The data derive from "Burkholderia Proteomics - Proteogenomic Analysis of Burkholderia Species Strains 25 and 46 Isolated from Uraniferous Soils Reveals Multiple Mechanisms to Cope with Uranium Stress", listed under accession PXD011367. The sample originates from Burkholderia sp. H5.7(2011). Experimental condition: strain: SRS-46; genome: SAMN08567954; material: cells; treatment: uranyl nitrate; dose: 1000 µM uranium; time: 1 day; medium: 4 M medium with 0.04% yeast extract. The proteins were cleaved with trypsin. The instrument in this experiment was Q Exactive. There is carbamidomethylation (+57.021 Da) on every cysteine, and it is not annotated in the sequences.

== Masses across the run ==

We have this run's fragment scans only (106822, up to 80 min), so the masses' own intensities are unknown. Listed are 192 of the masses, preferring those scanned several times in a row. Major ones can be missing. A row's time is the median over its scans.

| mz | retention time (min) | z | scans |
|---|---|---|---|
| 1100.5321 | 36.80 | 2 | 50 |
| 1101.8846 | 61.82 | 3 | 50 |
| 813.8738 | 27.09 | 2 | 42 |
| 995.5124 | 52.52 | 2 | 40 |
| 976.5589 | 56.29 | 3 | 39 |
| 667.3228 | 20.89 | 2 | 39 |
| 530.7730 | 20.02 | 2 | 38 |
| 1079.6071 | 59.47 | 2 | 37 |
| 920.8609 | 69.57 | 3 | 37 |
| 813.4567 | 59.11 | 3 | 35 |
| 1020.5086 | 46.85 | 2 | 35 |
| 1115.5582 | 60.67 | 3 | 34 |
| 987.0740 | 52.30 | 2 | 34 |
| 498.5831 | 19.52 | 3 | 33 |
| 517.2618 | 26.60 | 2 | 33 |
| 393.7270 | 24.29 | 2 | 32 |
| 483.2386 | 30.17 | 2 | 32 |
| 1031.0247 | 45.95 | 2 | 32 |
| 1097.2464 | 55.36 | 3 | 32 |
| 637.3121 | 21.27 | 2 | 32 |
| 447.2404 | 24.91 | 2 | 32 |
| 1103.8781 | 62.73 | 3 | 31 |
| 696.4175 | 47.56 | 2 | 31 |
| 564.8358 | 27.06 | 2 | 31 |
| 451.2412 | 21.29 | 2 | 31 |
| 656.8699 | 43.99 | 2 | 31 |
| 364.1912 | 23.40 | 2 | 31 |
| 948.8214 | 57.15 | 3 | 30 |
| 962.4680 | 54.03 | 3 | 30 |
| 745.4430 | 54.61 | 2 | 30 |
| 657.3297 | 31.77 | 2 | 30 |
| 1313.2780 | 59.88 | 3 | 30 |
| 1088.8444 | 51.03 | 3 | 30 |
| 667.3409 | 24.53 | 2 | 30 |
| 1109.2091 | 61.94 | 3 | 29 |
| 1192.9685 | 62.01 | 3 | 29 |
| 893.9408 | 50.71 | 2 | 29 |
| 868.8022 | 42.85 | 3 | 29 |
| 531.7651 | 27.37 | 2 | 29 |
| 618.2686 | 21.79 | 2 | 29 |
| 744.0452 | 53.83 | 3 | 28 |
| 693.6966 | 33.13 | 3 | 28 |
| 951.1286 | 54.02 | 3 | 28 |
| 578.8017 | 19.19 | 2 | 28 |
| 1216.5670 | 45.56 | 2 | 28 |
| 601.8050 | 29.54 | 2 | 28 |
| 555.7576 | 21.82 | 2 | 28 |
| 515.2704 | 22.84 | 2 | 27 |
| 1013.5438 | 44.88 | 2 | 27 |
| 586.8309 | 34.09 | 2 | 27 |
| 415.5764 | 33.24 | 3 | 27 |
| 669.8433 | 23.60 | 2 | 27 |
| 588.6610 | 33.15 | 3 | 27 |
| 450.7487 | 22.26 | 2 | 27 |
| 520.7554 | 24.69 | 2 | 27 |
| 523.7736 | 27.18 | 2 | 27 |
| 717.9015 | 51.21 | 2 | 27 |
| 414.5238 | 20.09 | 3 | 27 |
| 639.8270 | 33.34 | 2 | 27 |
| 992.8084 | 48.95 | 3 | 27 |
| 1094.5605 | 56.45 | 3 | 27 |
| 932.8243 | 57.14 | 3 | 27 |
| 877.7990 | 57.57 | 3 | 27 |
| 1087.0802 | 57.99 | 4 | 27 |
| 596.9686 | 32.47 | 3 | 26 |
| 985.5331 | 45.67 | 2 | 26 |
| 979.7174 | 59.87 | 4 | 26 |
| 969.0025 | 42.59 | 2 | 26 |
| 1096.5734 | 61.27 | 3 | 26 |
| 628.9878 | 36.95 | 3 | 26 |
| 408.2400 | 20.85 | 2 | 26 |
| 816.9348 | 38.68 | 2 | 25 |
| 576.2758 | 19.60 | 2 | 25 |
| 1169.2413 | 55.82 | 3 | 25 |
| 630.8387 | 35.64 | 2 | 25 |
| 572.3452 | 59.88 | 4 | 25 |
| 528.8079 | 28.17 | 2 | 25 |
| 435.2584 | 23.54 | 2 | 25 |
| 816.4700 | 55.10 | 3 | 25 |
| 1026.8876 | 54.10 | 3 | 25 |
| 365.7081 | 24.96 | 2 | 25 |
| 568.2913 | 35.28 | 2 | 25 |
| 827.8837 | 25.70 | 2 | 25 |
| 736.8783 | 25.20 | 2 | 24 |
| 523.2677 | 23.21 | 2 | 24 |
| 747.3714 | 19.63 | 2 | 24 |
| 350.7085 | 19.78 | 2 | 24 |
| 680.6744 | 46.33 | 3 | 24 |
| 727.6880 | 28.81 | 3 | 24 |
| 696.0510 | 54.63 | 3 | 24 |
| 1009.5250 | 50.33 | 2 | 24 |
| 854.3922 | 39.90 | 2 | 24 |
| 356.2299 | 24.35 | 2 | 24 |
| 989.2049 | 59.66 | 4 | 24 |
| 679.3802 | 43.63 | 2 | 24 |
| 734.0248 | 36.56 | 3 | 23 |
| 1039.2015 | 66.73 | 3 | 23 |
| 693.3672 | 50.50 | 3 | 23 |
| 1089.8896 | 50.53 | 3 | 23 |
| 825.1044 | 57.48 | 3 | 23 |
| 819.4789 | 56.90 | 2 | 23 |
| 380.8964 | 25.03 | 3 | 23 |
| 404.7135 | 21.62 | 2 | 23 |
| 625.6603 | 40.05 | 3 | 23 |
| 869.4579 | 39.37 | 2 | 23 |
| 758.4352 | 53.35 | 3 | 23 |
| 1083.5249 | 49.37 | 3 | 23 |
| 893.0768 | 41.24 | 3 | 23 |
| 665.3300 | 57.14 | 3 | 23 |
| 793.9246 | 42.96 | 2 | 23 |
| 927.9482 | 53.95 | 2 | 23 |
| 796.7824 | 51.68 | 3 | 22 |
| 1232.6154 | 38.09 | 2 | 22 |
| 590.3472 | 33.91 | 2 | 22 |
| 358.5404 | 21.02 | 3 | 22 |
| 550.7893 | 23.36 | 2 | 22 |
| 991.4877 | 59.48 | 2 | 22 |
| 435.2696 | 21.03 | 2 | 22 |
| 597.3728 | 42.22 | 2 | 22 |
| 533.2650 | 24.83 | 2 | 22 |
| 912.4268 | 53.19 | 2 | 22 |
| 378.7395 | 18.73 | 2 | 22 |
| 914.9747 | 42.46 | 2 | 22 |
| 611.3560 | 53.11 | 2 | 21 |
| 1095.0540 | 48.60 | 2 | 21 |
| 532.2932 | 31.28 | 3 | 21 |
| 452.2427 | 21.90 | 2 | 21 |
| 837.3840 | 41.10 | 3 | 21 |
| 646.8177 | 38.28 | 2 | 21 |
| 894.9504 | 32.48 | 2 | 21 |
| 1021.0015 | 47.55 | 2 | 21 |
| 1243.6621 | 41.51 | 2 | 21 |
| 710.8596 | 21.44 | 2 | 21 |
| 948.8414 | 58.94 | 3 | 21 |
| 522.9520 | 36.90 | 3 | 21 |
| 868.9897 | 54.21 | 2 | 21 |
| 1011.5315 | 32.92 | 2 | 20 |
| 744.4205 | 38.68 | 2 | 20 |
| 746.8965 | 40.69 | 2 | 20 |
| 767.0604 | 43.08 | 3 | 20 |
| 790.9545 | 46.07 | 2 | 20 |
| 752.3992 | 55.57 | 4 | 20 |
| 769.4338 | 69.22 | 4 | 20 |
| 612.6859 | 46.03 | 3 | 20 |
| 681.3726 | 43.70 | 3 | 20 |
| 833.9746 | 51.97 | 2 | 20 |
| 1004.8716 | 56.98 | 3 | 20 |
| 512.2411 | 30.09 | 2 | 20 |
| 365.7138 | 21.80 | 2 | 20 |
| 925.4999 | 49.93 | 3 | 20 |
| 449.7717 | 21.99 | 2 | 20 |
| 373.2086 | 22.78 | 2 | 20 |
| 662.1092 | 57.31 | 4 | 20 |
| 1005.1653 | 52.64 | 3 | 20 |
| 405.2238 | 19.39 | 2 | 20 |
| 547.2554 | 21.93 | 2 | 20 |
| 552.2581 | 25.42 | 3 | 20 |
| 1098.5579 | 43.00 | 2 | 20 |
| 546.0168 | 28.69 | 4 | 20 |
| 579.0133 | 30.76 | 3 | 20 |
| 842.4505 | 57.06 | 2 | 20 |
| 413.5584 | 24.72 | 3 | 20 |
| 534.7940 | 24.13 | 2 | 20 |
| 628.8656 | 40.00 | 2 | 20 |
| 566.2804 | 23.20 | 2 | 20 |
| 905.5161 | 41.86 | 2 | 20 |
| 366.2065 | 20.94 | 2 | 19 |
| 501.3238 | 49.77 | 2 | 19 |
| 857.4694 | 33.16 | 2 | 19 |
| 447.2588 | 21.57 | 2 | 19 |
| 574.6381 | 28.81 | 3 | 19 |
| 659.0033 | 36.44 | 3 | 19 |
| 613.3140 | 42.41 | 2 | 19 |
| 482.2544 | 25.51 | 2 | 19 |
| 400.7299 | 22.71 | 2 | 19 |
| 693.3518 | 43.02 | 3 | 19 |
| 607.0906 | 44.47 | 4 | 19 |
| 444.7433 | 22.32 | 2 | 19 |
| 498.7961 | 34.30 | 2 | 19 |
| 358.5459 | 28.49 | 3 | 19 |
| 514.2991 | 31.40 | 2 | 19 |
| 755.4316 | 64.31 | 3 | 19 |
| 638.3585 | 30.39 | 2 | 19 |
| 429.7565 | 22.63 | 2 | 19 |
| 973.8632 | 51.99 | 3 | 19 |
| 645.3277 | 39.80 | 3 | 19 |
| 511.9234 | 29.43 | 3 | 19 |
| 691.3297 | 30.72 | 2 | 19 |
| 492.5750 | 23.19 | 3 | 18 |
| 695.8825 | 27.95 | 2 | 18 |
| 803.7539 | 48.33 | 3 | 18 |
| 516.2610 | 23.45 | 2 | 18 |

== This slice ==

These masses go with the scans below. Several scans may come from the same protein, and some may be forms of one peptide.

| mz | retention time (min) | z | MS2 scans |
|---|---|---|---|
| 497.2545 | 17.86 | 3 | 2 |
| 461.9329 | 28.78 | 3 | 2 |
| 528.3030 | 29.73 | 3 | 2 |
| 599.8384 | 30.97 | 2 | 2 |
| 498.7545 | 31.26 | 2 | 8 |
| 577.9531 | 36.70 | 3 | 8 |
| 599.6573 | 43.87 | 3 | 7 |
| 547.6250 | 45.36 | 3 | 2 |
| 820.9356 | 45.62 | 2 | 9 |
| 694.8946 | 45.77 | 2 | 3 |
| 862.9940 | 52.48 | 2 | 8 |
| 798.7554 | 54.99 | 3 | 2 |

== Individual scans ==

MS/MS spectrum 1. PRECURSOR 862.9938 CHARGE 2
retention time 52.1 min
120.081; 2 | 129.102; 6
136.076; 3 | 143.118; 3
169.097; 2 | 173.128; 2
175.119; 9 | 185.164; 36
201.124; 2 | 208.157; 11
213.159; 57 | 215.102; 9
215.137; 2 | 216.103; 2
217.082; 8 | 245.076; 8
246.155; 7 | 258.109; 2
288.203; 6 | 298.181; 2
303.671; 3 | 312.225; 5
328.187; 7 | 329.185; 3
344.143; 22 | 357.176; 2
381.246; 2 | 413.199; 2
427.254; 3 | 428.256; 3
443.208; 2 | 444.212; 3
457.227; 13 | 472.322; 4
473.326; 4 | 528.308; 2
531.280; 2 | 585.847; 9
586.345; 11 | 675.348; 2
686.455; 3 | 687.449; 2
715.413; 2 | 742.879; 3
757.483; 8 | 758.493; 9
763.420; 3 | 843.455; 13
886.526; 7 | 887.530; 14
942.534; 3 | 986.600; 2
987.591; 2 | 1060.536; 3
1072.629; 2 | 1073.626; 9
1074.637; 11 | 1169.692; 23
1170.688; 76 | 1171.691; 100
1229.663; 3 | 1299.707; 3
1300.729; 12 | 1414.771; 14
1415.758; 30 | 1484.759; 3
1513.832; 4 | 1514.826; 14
Annotated peaks:
175.119	y1
185.164	a2
213.159	b2
288.203	y2
312.225	b3
328.187	internal LVD
344.143	internal VDE
413.199	internal EPSV
427.254	b4
457.227	internal LVDE
472.322	y4
528.308	y10-NH3++
686.455	y6
757.483	y7
886.526	y8
1072.629	y10
1169.692	y11
Proposed peptide: VLVDEPSVEATIAILR (0.99)
From: Chaperone protein ClpB (clpB, A0A102LMR3, Burkholderia ubonensis)

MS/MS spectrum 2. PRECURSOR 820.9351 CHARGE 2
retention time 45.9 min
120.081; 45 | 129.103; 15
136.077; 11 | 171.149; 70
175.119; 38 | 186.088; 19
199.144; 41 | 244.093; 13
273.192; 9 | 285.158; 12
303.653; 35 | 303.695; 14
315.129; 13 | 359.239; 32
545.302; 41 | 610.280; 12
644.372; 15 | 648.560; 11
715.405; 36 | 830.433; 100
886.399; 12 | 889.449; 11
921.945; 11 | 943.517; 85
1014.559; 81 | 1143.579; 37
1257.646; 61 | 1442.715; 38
Annotated peaks:
171.149	a2
175.119	y1
186.088	internal GQ
199.144	b2
244.093	internal NE
285.158	internal VGQ
315.129	internal NEA
359.239	y3
545.302	y5
610.280	b6-NH3
644.372	y6
715.405	y7
830.433	y8
943.517	y9
1014.559	y10
1143.579	y11
1257.646	y12
1442.715	y14
Proposed peptide: VVGQNEAIDAVADAIR (0.99)
From: Chaperone protein ClpB (clpB, A0A102LMR3, Burkholderia ubonensis)

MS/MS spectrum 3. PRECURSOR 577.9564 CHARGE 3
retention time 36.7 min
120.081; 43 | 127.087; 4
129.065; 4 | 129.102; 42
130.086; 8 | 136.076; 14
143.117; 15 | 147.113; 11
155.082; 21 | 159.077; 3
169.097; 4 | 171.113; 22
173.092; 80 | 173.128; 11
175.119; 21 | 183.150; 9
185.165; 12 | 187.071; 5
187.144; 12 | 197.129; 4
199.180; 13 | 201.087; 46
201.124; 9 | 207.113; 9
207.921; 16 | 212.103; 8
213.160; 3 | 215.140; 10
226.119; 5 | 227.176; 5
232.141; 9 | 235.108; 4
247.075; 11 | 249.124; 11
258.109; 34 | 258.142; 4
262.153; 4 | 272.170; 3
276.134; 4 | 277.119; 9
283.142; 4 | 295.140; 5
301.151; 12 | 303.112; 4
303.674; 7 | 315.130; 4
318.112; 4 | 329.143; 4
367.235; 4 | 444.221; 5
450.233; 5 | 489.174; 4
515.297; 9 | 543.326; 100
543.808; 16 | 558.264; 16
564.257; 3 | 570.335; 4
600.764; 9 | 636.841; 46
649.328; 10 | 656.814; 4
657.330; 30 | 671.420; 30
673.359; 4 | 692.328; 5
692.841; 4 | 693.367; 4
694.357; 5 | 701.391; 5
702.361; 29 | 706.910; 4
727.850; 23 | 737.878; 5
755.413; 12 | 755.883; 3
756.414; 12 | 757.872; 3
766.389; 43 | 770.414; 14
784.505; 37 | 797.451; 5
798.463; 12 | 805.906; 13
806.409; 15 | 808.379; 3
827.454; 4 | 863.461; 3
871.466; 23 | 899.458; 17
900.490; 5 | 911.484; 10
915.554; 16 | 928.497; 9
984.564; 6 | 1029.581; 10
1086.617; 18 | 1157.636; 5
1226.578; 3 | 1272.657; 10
Annotated peaks:
129.065	internal GA
159.077	internal EG-CO
169.097	internal PA
173.092	a2
173.128	internal LS-CO
175.119	y1
187.071	internal EG
201.087	b2
201.124	internal LS
247.075	internal MD
258.109	b3
262.153	y2
272.170	y5++
301.151	a4
303.112	internal GNM
318.112	internal AMD
329.143	b4
515.297	y9++
543.326	y5
543.808	y10++
636.841	y12++
671.420	y6
702.361	y13++
737.878	y14++
757.872	y15-NH3++
766.389	y15++
784.505	y7
915.554	y8
1029.581	y9
1086.617	y10
1157.636	y11
Proposed peptide: AEGAMDAGNMLKPALSR (0.99)
From: Chaperone protein ClpB (clpB, A0A102LMR3, Burkholderia ubonensis)
Looks chimeric with: VGATAWAPLNR/2 at m/z 578.32, with y5 570.335, y6 756.414, y7 827.454, y8 928.497

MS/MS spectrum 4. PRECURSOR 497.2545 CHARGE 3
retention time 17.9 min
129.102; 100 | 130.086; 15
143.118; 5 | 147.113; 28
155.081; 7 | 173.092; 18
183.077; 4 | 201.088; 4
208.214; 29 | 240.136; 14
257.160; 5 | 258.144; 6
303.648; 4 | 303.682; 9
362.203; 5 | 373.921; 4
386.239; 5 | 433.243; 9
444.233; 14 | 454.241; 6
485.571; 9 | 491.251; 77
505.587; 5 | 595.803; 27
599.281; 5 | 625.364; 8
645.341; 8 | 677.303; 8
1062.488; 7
Annotated peaks:
129.102	y1-H2O
130.086	y1-NH3
147.113	y1
173.092	a2
183.077	b2-H2O
201.088	b2
257.160	y2-H2O
258.144	y2-NH3
362.203	y3
386.239	internal KKE
433.243	y4
454.241	y12+++
491.251	precursor-H2O+++
595.803	y10++
599.281	b11-H2O++
645.341	y11++
677.303	y6
1062.488	y9
Proposed peptide: EAVKKEQDEASQK (0.99)
From: Chaperone protein ClpB (clpB, A0A102LMR3, Burkholderia ubonensis)

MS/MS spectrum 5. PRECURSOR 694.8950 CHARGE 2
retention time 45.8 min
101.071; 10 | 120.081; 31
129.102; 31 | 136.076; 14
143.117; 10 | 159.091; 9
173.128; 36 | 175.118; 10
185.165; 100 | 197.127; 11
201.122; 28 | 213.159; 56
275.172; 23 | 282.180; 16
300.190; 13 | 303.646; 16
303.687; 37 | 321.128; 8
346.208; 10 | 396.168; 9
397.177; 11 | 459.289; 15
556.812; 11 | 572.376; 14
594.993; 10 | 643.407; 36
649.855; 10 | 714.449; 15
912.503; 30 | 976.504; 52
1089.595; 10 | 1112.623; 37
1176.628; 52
Annotated peaks:
129.102	y1-H2O
185.165	a2
201.122	y2-NH3
213.159	b2
275.172	y3
282.180	b3-H2O
300.190	b3
346.208	y4
459.289	y5
572.376	y6
643.407	y7
714.449	y8
976.504	y10
1089.595	y11
1112.623	y12-CH4SO
1176.628	y12
Proposed peptide: VLSLDM[+15.9949]AALLAGAK (0.99)
From: Chaperone protein ClpB (clpB, A0A102LMR3, Burkholderia ubonensis)

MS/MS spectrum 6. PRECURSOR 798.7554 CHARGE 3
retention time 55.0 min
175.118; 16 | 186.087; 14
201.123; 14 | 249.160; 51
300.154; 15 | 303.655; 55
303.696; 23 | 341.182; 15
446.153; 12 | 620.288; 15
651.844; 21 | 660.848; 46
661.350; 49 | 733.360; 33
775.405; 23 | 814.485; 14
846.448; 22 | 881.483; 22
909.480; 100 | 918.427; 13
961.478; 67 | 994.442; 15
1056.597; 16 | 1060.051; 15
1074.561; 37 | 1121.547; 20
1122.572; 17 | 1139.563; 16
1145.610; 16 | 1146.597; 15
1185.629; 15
Annotated peaks:
249.160	a2
300.154	internal AID
341.182	internal PDK
620.288	y6
651.844	b11-H2O++
660.848	b11++
661.350	b11++ 13C
733.360	y7
846.448	y8
881.483	a7
909.480	b7
961.478	y9
1074.561	y10
1121.547	b9
1145.610	y11
Proposed peptide: YITDRFLPDKAIDLIDEAASK (0.90)
From: Chaperone protein ClpB (clpB, A0A102LMR3, Burkholderia ubonensis)

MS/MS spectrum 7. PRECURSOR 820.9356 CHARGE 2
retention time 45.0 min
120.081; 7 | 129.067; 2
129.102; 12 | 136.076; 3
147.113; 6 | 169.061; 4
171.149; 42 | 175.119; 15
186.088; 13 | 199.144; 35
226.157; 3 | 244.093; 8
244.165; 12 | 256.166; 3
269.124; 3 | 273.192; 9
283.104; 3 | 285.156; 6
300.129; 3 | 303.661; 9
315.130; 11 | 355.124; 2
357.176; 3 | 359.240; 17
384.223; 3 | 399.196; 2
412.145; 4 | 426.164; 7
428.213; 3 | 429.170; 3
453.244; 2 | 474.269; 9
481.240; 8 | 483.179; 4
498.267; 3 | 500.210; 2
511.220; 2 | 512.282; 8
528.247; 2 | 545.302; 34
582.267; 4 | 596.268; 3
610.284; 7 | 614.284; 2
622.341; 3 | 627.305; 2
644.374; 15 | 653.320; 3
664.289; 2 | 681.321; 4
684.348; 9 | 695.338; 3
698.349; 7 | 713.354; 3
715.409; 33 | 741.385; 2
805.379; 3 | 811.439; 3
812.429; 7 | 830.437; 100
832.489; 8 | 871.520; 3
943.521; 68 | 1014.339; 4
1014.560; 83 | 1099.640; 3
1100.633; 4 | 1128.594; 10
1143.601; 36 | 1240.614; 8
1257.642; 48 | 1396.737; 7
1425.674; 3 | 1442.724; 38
The same precursor as scan 2. The peaks in common include scan 2's y6, y7, y8, y9, y10, y11, y12 and y14.
Annotated peaks:
171.149	a2
175.119	y1
186.088	internal GQ
199.144	b2
244.093	internal NE
256.166	b3
285.156	internal VGQ
300.129	internal GQN
315.130	internal NEA
357.176	internal DAVA
359.240	y3
384.223	b4
399.196	internal VGQN
428.213	internal NEAI
429.170	internal GQNE
474.269	y4
481.240	b5-NH3
498.267	b5
545.302	y5
610.284	b6-NH3
627.305	b6
644.374	y6
681.321	b7-NH3
684.348	y13-H2O++
698.349	b7
713.354	y14-NH3++
715.409	y7
830.437	y8
943.521	y9
1014.560	y10
1143.601	y11
1240.614	y12-NH3
1257.642	y12
1442.724	y14
Proposed peptide: VVGQNEAIDAVADAIR (0.99)
From: Chaperone protein ClpB (clpB, A0A102LMR3, Burkholderia ubonensis)

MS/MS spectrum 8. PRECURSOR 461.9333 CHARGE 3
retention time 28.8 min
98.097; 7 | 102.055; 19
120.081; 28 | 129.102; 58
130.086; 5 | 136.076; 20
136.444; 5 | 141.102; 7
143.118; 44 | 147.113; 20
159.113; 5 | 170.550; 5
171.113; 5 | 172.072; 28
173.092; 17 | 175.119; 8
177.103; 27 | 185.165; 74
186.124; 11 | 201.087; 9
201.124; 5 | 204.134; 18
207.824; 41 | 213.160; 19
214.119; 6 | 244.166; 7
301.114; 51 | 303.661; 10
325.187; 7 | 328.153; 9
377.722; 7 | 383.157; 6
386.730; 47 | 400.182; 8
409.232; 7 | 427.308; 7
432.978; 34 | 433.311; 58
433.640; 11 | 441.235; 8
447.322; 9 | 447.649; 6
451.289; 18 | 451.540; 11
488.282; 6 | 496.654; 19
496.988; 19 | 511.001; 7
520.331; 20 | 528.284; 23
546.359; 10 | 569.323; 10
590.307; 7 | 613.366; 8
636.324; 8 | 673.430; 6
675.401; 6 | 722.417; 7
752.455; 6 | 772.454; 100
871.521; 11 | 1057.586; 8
Annotated peaks:
102.055	imm E
129.102	y1-H2O
130.086	y1-NH3
147.113	y1
185.165	a2
186.124	y2-H2O
204.134	y2
213.160	b2
301.114	internal NGE
377.722	y7-H2O++
386.730	y7++
400.182	internal VNGE
441.235	internal PETL
546.359	y5
569.323	internal PETLK
675.401	y6
772.454	y7
871.521	y8
1057.586	y10
Proposed peptide: IVNGEVPETLKGK (0.99)
From: Chaperone protein ClpB (clpB, A0A102LMR3, Burkholderia ubonensis)

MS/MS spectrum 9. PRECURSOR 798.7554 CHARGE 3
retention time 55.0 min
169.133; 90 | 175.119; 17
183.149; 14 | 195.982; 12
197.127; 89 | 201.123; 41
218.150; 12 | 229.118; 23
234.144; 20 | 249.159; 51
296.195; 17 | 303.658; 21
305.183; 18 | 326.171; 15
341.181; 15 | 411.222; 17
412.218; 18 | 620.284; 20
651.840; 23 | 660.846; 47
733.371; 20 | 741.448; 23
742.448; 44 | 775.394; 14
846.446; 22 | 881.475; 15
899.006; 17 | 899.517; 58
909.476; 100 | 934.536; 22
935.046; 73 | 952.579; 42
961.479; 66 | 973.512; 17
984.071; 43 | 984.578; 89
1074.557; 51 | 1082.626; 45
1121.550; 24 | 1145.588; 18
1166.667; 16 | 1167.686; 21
Same precursor as scan 6 and at about the same time. Shared peaks include scan 6's b9, b11++, y6, y7, y8, y9, y10 and y11.
Annotated peaks:
234.144	y2
249.159	a2
305.183	y3
326.171	internal LPD
341.181	internal PDK
412.218	internal PDKA
620.284	y6
651.840	b11-H2O++
660.846	b11++
733.371	y7
846.446	y8
909.476	b7
961.479	y9
1074.557	y10
1121.550	b9
1145.588	y11
Proposed peptide: YITDRFLPDKAIDLIDEAASK (0.99)
From: Chaperone protein ClpB (clpB, A0A102LMR3, Burkholderia ubonensis)

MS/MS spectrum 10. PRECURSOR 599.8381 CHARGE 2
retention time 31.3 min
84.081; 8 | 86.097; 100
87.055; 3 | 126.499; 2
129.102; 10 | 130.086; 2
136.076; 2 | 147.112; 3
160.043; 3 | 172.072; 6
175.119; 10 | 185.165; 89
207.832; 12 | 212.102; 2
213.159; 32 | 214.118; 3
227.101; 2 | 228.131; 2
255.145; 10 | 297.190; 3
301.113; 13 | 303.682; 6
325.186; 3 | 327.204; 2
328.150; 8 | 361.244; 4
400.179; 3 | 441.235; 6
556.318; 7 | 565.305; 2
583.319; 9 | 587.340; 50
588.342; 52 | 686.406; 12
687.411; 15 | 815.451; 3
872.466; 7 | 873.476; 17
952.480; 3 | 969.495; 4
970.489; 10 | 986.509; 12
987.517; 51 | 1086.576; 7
Relative to scan 8, the neutral mass is about 185.12 Da lighter. The peaks in common include that scan's b2 and y1. Moved by the same mass: scan 8's y5 to 361.244 (y3 here), y7 to 587.340 (y5 here), y8 to 686.406 (y6 here), y10 to 872.466 (y8 here).
Annotated peaks:
84.081	imm K-NH3
86.097	imm L/I
87.055	imm N
129.102	y1-H2O
130.086	y1-NH3
147.112	y1
172.072	internal NG
185.165	a2
213.159	b2
214.118	internal VN
227.101	internal PE
301.113	internal NGE
327.204	b3
328.150	internal PET
361.244	y3
400.179	internal VNGE
441.235	internal PETL
587.340	y5
686.406	y6
815.451	y7
872.466	y8
969.495	y9-NH3
986.509	y9
Proposed peptide: IVNGEVPETLK (0.99)
From: Chaperone protein ClpB (clpB, A0A102LMR3, Burkholderia ubonensis)

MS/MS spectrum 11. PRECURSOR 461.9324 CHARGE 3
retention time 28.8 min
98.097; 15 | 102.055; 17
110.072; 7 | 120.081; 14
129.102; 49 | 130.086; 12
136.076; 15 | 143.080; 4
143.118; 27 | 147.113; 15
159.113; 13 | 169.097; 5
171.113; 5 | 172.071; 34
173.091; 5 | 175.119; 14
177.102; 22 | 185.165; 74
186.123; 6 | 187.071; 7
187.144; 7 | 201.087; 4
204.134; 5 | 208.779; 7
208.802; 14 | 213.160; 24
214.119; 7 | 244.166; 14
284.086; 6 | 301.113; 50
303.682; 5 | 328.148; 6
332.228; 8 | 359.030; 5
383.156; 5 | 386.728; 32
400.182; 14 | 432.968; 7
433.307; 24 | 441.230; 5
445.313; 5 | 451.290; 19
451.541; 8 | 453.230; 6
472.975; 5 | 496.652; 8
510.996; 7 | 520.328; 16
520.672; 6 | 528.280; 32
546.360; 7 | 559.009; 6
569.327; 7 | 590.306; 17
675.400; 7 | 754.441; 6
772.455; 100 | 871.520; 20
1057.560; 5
The same precursor as scan 8 and at about the same time. Recurring here: that scan's b2, y1, y2, y5, y6, y7, y7++ and y8.
Annotated peaks:
102.055	imm E
129.102	y1-H2O
130.086	y1-NH3
147.113	y1
185.165	a2
186.123	y2-H2O
204.134	y2
213.160	b2
301.113	internal NGE
328.148	internal PET
332.228	y3
386.728	y7++
400.182	internal VNGE
445.313	y4
546.360	y5
569.327	internal PETLK
675.400	y6
754.441	y7-H2O
772.455	y7
871.520	y8
Proposed peptide: IVNGEVPETLKGK (0.99)
From: Chaperone protein ClpB (clpB, A0A102LMR3, Burkholderia ubonensis)

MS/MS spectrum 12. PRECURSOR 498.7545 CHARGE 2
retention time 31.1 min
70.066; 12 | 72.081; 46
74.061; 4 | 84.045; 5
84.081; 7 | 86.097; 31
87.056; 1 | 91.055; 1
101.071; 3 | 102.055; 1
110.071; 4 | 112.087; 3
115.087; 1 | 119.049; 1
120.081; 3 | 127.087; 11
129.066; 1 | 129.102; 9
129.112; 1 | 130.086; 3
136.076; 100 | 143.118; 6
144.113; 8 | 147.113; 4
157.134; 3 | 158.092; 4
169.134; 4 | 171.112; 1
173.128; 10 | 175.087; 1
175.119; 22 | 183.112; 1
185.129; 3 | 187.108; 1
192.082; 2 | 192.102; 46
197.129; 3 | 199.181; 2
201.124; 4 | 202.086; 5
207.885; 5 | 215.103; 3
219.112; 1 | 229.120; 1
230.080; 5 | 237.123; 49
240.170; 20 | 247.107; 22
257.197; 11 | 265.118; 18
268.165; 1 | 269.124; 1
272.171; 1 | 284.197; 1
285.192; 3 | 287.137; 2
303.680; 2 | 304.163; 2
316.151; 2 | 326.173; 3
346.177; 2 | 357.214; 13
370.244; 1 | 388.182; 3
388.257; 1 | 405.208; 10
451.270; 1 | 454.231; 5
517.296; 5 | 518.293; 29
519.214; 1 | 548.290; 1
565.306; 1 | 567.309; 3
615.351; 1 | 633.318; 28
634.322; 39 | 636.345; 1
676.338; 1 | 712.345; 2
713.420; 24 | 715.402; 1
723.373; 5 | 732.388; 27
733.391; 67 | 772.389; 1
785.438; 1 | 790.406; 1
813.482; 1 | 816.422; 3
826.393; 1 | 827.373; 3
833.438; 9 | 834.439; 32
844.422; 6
Annotated peaks:
72.081	imm V
74.061	imm T
84.045	imm E-H2O
86.097	imm L/I
102.055	imm E
112.087	imm R-NH3
129.112	imm R
136.076	imm Y
158.092	y1-NH3
173.128	internal TV-CO
175.119	y1
183.112	internal TV-H2O
187.108	internal VD-CO
201.124	internal TV
215.103	internal VD
229.120	internal DL
237.123	a2
247.107	b2-H2O
265.118	b2
287.137	y2-NH3
304.163	y2
316.151	internal TVD
346.177	b3-H2O
388.182	y3-NH3
405.208	y3
518.293	y4
633.318	y5
732.388	y6
833.438	y7
Proposed peptide: YTVDLTER (0.99)
From: Chaperone protein ClpB (clpB, A0A102LMR3, Burkholderia ubonensis)

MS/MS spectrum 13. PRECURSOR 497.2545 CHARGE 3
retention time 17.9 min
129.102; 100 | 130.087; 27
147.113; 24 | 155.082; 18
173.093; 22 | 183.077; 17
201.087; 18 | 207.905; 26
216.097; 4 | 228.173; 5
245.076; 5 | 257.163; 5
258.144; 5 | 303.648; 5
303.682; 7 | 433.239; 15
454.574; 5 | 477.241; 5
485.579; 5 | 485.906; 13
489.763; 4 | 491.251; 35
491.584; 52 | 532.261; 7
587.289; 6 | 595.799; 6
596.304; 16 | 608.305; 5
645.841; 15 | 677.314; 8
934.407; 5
Same precursor as scan 4 and at about the same time. Recurring here: scan 4's b2, y1, y4, y6 and y10++.
Annotated peaks:
129.102	y1-H2O
130.087	y1-NH3
147.113	y1
173.093	a2
183.077	b2-H2O
201.087	b2
216.097	internal SQ
228.173	internal VK
245.076	internal DE
257.163	y2-H2O
258.144	y2-NH3
433.239	y4
491.251	precursor-H2O+++
491.584	precursor-NH3+++
587.289	y10-NH3++
595.799	y10++
608.305	b11++
677.314	y6
934.407	y8
Proposed peptide: EAVKKEQDEASQK (0.99)
From: Chaperone protein ClpB (clpB, A0A102LMR3, Burkholderia ubonensis)

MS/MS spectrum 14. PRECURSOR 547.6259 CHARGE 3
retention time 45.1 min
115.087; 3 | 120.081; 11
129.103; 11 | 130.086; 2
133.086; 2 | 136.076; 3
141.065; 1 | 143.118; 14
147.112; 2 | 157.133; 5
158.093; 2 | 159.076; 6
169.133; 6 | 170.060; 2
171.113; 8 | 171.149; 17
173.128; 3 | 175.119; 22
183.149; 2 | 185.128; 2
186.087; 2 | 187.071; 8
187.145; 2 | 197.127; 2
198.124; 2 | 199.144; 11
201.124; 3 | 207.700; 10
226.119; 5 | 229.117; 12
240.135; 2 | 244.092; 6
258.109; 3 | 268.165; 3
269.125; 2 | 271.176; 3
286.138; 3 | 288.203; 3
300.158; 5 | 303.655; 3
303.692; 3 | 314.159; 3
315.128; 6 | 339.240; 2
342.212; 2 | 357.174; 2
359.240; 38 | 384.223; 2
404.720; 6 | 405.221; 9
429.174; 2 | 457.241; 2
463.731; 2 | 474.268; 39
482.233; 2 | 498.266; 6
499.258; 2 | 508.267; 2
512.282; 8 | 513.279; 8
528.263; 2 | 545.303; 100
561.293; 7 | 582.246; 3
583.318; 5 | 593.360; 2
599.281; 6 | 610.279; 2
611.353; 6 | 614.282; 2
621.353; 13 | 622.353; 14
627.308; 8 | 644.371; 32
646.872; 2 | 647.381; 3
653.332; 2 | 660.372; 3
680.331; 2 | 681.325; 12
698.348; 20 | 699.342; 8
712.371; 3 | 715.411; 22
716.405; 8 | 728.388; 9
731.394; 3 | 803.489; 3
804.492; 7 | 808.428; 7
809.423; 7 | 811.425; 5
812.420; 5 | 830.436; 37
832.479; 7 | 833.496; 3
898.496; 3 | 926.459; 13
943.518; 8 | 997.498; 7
The same neutral mass as scan 2, at another charge. Recurring here: that scan's b2, y1, y3, y5, y6, y7, y8 and y9.
Annotated peaks:
143.118	internal AV-CO
157.133	internal AI-CO
158.093	y1-NH3
159.076	internal DA-CO
171.113	internal AV
171.149	a2
175.119	y1
185.128	internal AI
186.087	internal GQ
187.071	internal DA
199.144	b2
201.124	internal ID-CO
229.117	internal ID
244.092	internal NE
258.109	internal ADA
271.176	y2-NH3
286.138	internal DAV
288.203	y2
300.158	internal AID
315.128	internal NEA
342.212	y3-NH3
357.174	internal DAVA
359.240	y3
384.223	b4
429.174	internal GQNE
457.241	y4-NH3
474.268	y4
498.266	b5
545.303	y5
610.279	b6-NH3
627.308	b6
644.371	y6
680.331	b7-H2O
681.325	b7-NH3
698.348	b7
715.411	y7
811.425	b8
812.420	y8-H2O
830.436	y8
926.459	b9
943.518	y9
997.498	b10
Proposed peptide: VVGQNEAIDAVADAIR (0.99)
From: Chaperone protein ClpB (clpB, A0A102LMR3, Burkholderia ubonensis)
Looks chimeric with: RFFGIPLPQAPGNPK/3 at m/z 546.98, with y1 147.112, b4 508.267, y5 512.282, y6 583.318, b5 621.353, y8 808.428

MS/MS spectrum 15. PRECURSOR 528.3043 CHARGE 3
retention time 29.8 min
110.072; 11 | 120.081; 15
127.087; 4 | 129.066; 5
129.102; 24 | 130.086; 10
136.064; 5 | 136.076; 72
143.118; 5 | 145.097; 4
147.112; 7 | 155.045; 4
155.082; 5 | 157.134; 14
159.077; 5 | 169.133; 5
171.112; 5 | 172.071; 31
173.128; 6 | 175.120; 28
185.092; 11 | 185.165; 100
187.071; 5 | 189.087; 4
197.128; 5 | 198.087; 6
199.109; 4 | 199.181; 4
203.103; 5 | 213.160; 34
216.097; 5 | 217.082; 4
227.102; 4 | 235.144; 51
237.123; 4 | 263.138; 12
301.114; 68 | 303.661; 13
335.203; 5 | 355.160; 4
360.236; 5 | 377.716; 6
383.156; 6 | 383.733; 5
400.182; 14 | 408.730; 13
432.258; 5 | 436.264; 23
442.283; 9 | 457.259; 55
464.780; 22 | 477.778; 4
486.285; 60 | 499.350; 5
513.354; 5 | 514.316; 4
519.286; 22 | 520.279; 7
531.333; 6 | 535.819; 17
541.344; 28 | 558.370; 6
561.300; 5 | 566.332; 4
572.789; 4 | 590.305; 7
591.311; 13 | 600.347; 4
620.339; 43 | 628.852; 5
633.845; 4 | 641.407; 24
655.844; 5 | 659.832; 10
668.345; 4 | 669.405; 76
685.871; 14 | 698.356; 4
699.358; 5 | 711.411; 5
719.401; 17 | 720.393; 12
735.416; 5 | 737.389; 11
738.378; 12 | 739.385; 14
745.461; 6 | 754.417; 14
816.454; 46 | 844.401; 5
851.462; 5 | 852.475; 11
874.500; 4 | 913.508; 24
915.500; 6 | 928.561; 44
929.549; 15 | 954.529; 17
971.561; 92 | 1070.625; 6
Compared with scan 8, the neutral mass is about 199.11 Da heavier. The peaks in common include that scan's b2. Shifted by that mass, divided by the ion's charge: that scan's y5 to 745.461 (y6 here), y6 to 874.500 (y7 here), y7 to 971.561 (y8 here), y7++ to 486.285 (y8++ here), y8 to 1070.625 (y9 here).
Annotated peaks:
175.120	y1
185.165	a2
213.160	b2
301.114	internal NGE
360.236	y3
400.182	internal VNGE
477.778	y8-NH3++
486.285	y8++
514.316	y4-NH3
531.333	y4
535.819	y9++
600.347	y10++
620.339	y11-NH3++
628.852	y11++
685.871	y12++
735.416	y13++
745.461	y6
874.500	y7
954.529	y8-NH3
971.561	y8
1070.625	y9
Proposed peptide: IVNGEVPETLK[+43.0058]GKR (0.75); alternatively IVNGEVPETLKGK[+43.0058]R (0.10)
From: Chaperone protein ClpB (clpB, A0A102LMR3, Burkholderia ubonensis)

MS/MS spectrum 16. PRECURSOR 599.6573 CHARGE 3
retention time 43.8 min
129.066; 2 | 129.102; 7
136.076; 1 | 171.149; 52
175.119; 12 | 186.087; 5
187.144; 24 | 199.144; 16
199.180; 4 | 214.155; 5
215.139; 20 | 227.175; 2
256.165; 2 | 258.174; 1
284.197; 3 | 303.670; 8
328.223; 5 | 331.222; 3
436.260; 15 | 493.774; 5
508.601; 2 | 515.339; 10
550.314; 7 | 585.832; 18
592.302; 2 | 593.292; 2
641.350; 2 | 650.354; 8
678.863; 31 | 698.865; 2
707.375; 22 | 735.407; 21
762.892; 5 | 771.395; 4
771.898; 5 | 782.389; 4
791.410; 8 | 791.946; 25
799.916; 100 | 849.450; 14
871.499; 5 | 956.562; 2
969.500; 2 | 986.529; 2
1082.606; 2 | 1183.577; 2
Compared with scan 7, this peptide measures about 156.09 Da heavier. The peaks in common include that scan's b2, b3 and y1. Moved by the same mass: scan 7's y3 to 515.339 (y4 here), y8 to 986.529 (y9 here).
Annotated peaks:
171.149	a2
175.119	y1
186.087	internal GQ
199.144	b2
256.165	b3
258.174	y4++
331.222	y2
436.260	y8++
493.774	y9++
515.339	y4
550.314	y10++
585.832	y11++
641.350	y12-H2O++
650.354	y12++
698.865	y13-NH3++
707.375	y13++
762.892	y14-NH3++
791.410	y15-NH3++
799.916	y15++
849.450	y16++
969.500	y9-NH3
986.529	y9
1082.606	y10-NH3
Proposed peptide: VVGQNEAIDAVADAIRR (0.99)
From: Chaperone protein ClpB (clpB, A0A102LMR3, Burkholderia ubonensis)

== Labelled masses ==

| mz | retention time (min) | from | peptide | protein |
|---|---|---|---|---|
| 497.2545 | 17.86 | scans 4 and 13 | EAVKKEQDEASQK | clpB |
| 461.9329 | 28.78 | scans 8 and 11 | IVNGEVPETLKGK | clpB |
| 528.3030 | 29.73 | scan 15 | IVNGEVPETLK[+43.0058]GKR (site uncertain) | clpB |
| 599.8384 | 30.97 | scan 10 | IVNGEVPETLK | clpB |
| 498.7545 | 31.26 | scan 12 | YTVDLTER | clpB |
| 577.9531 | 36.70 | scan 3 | AEGAMDAGNMLKPALSR | clpB |
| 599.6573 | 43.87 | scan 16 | VVGQNEAIDAVADAIRR | clpB |
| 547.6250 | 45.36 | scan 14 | VVGQNEAIDAVADAIR | clpB |
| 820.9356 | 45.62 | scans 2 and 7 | VVGQNEAIDAVADAIR | clpB |
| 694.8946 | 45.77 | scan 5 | VLSLDM[+15.9949]AALLAGAK | clpB |
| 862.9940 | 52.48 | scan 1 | VLVDEPSVEATIAILR | clpB |
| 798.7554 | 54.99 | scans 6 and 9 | YITDRFLPDKAIDLIDEAASK | clpB |

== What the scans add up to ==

- Scans 1, 2, 3, 4, 5, 6, 7, 8, 9, 10, 11, 12, 13, 14, 15 and 16: 11 peptides of Chaperone protein ClpB (clpB, A0A102LMR3, Burkholderia ubonensis). These scans cover residues 164-171, 223-250, 289-305, 336-351, 380-400, 427-439 and 576-592 of its 865 residues.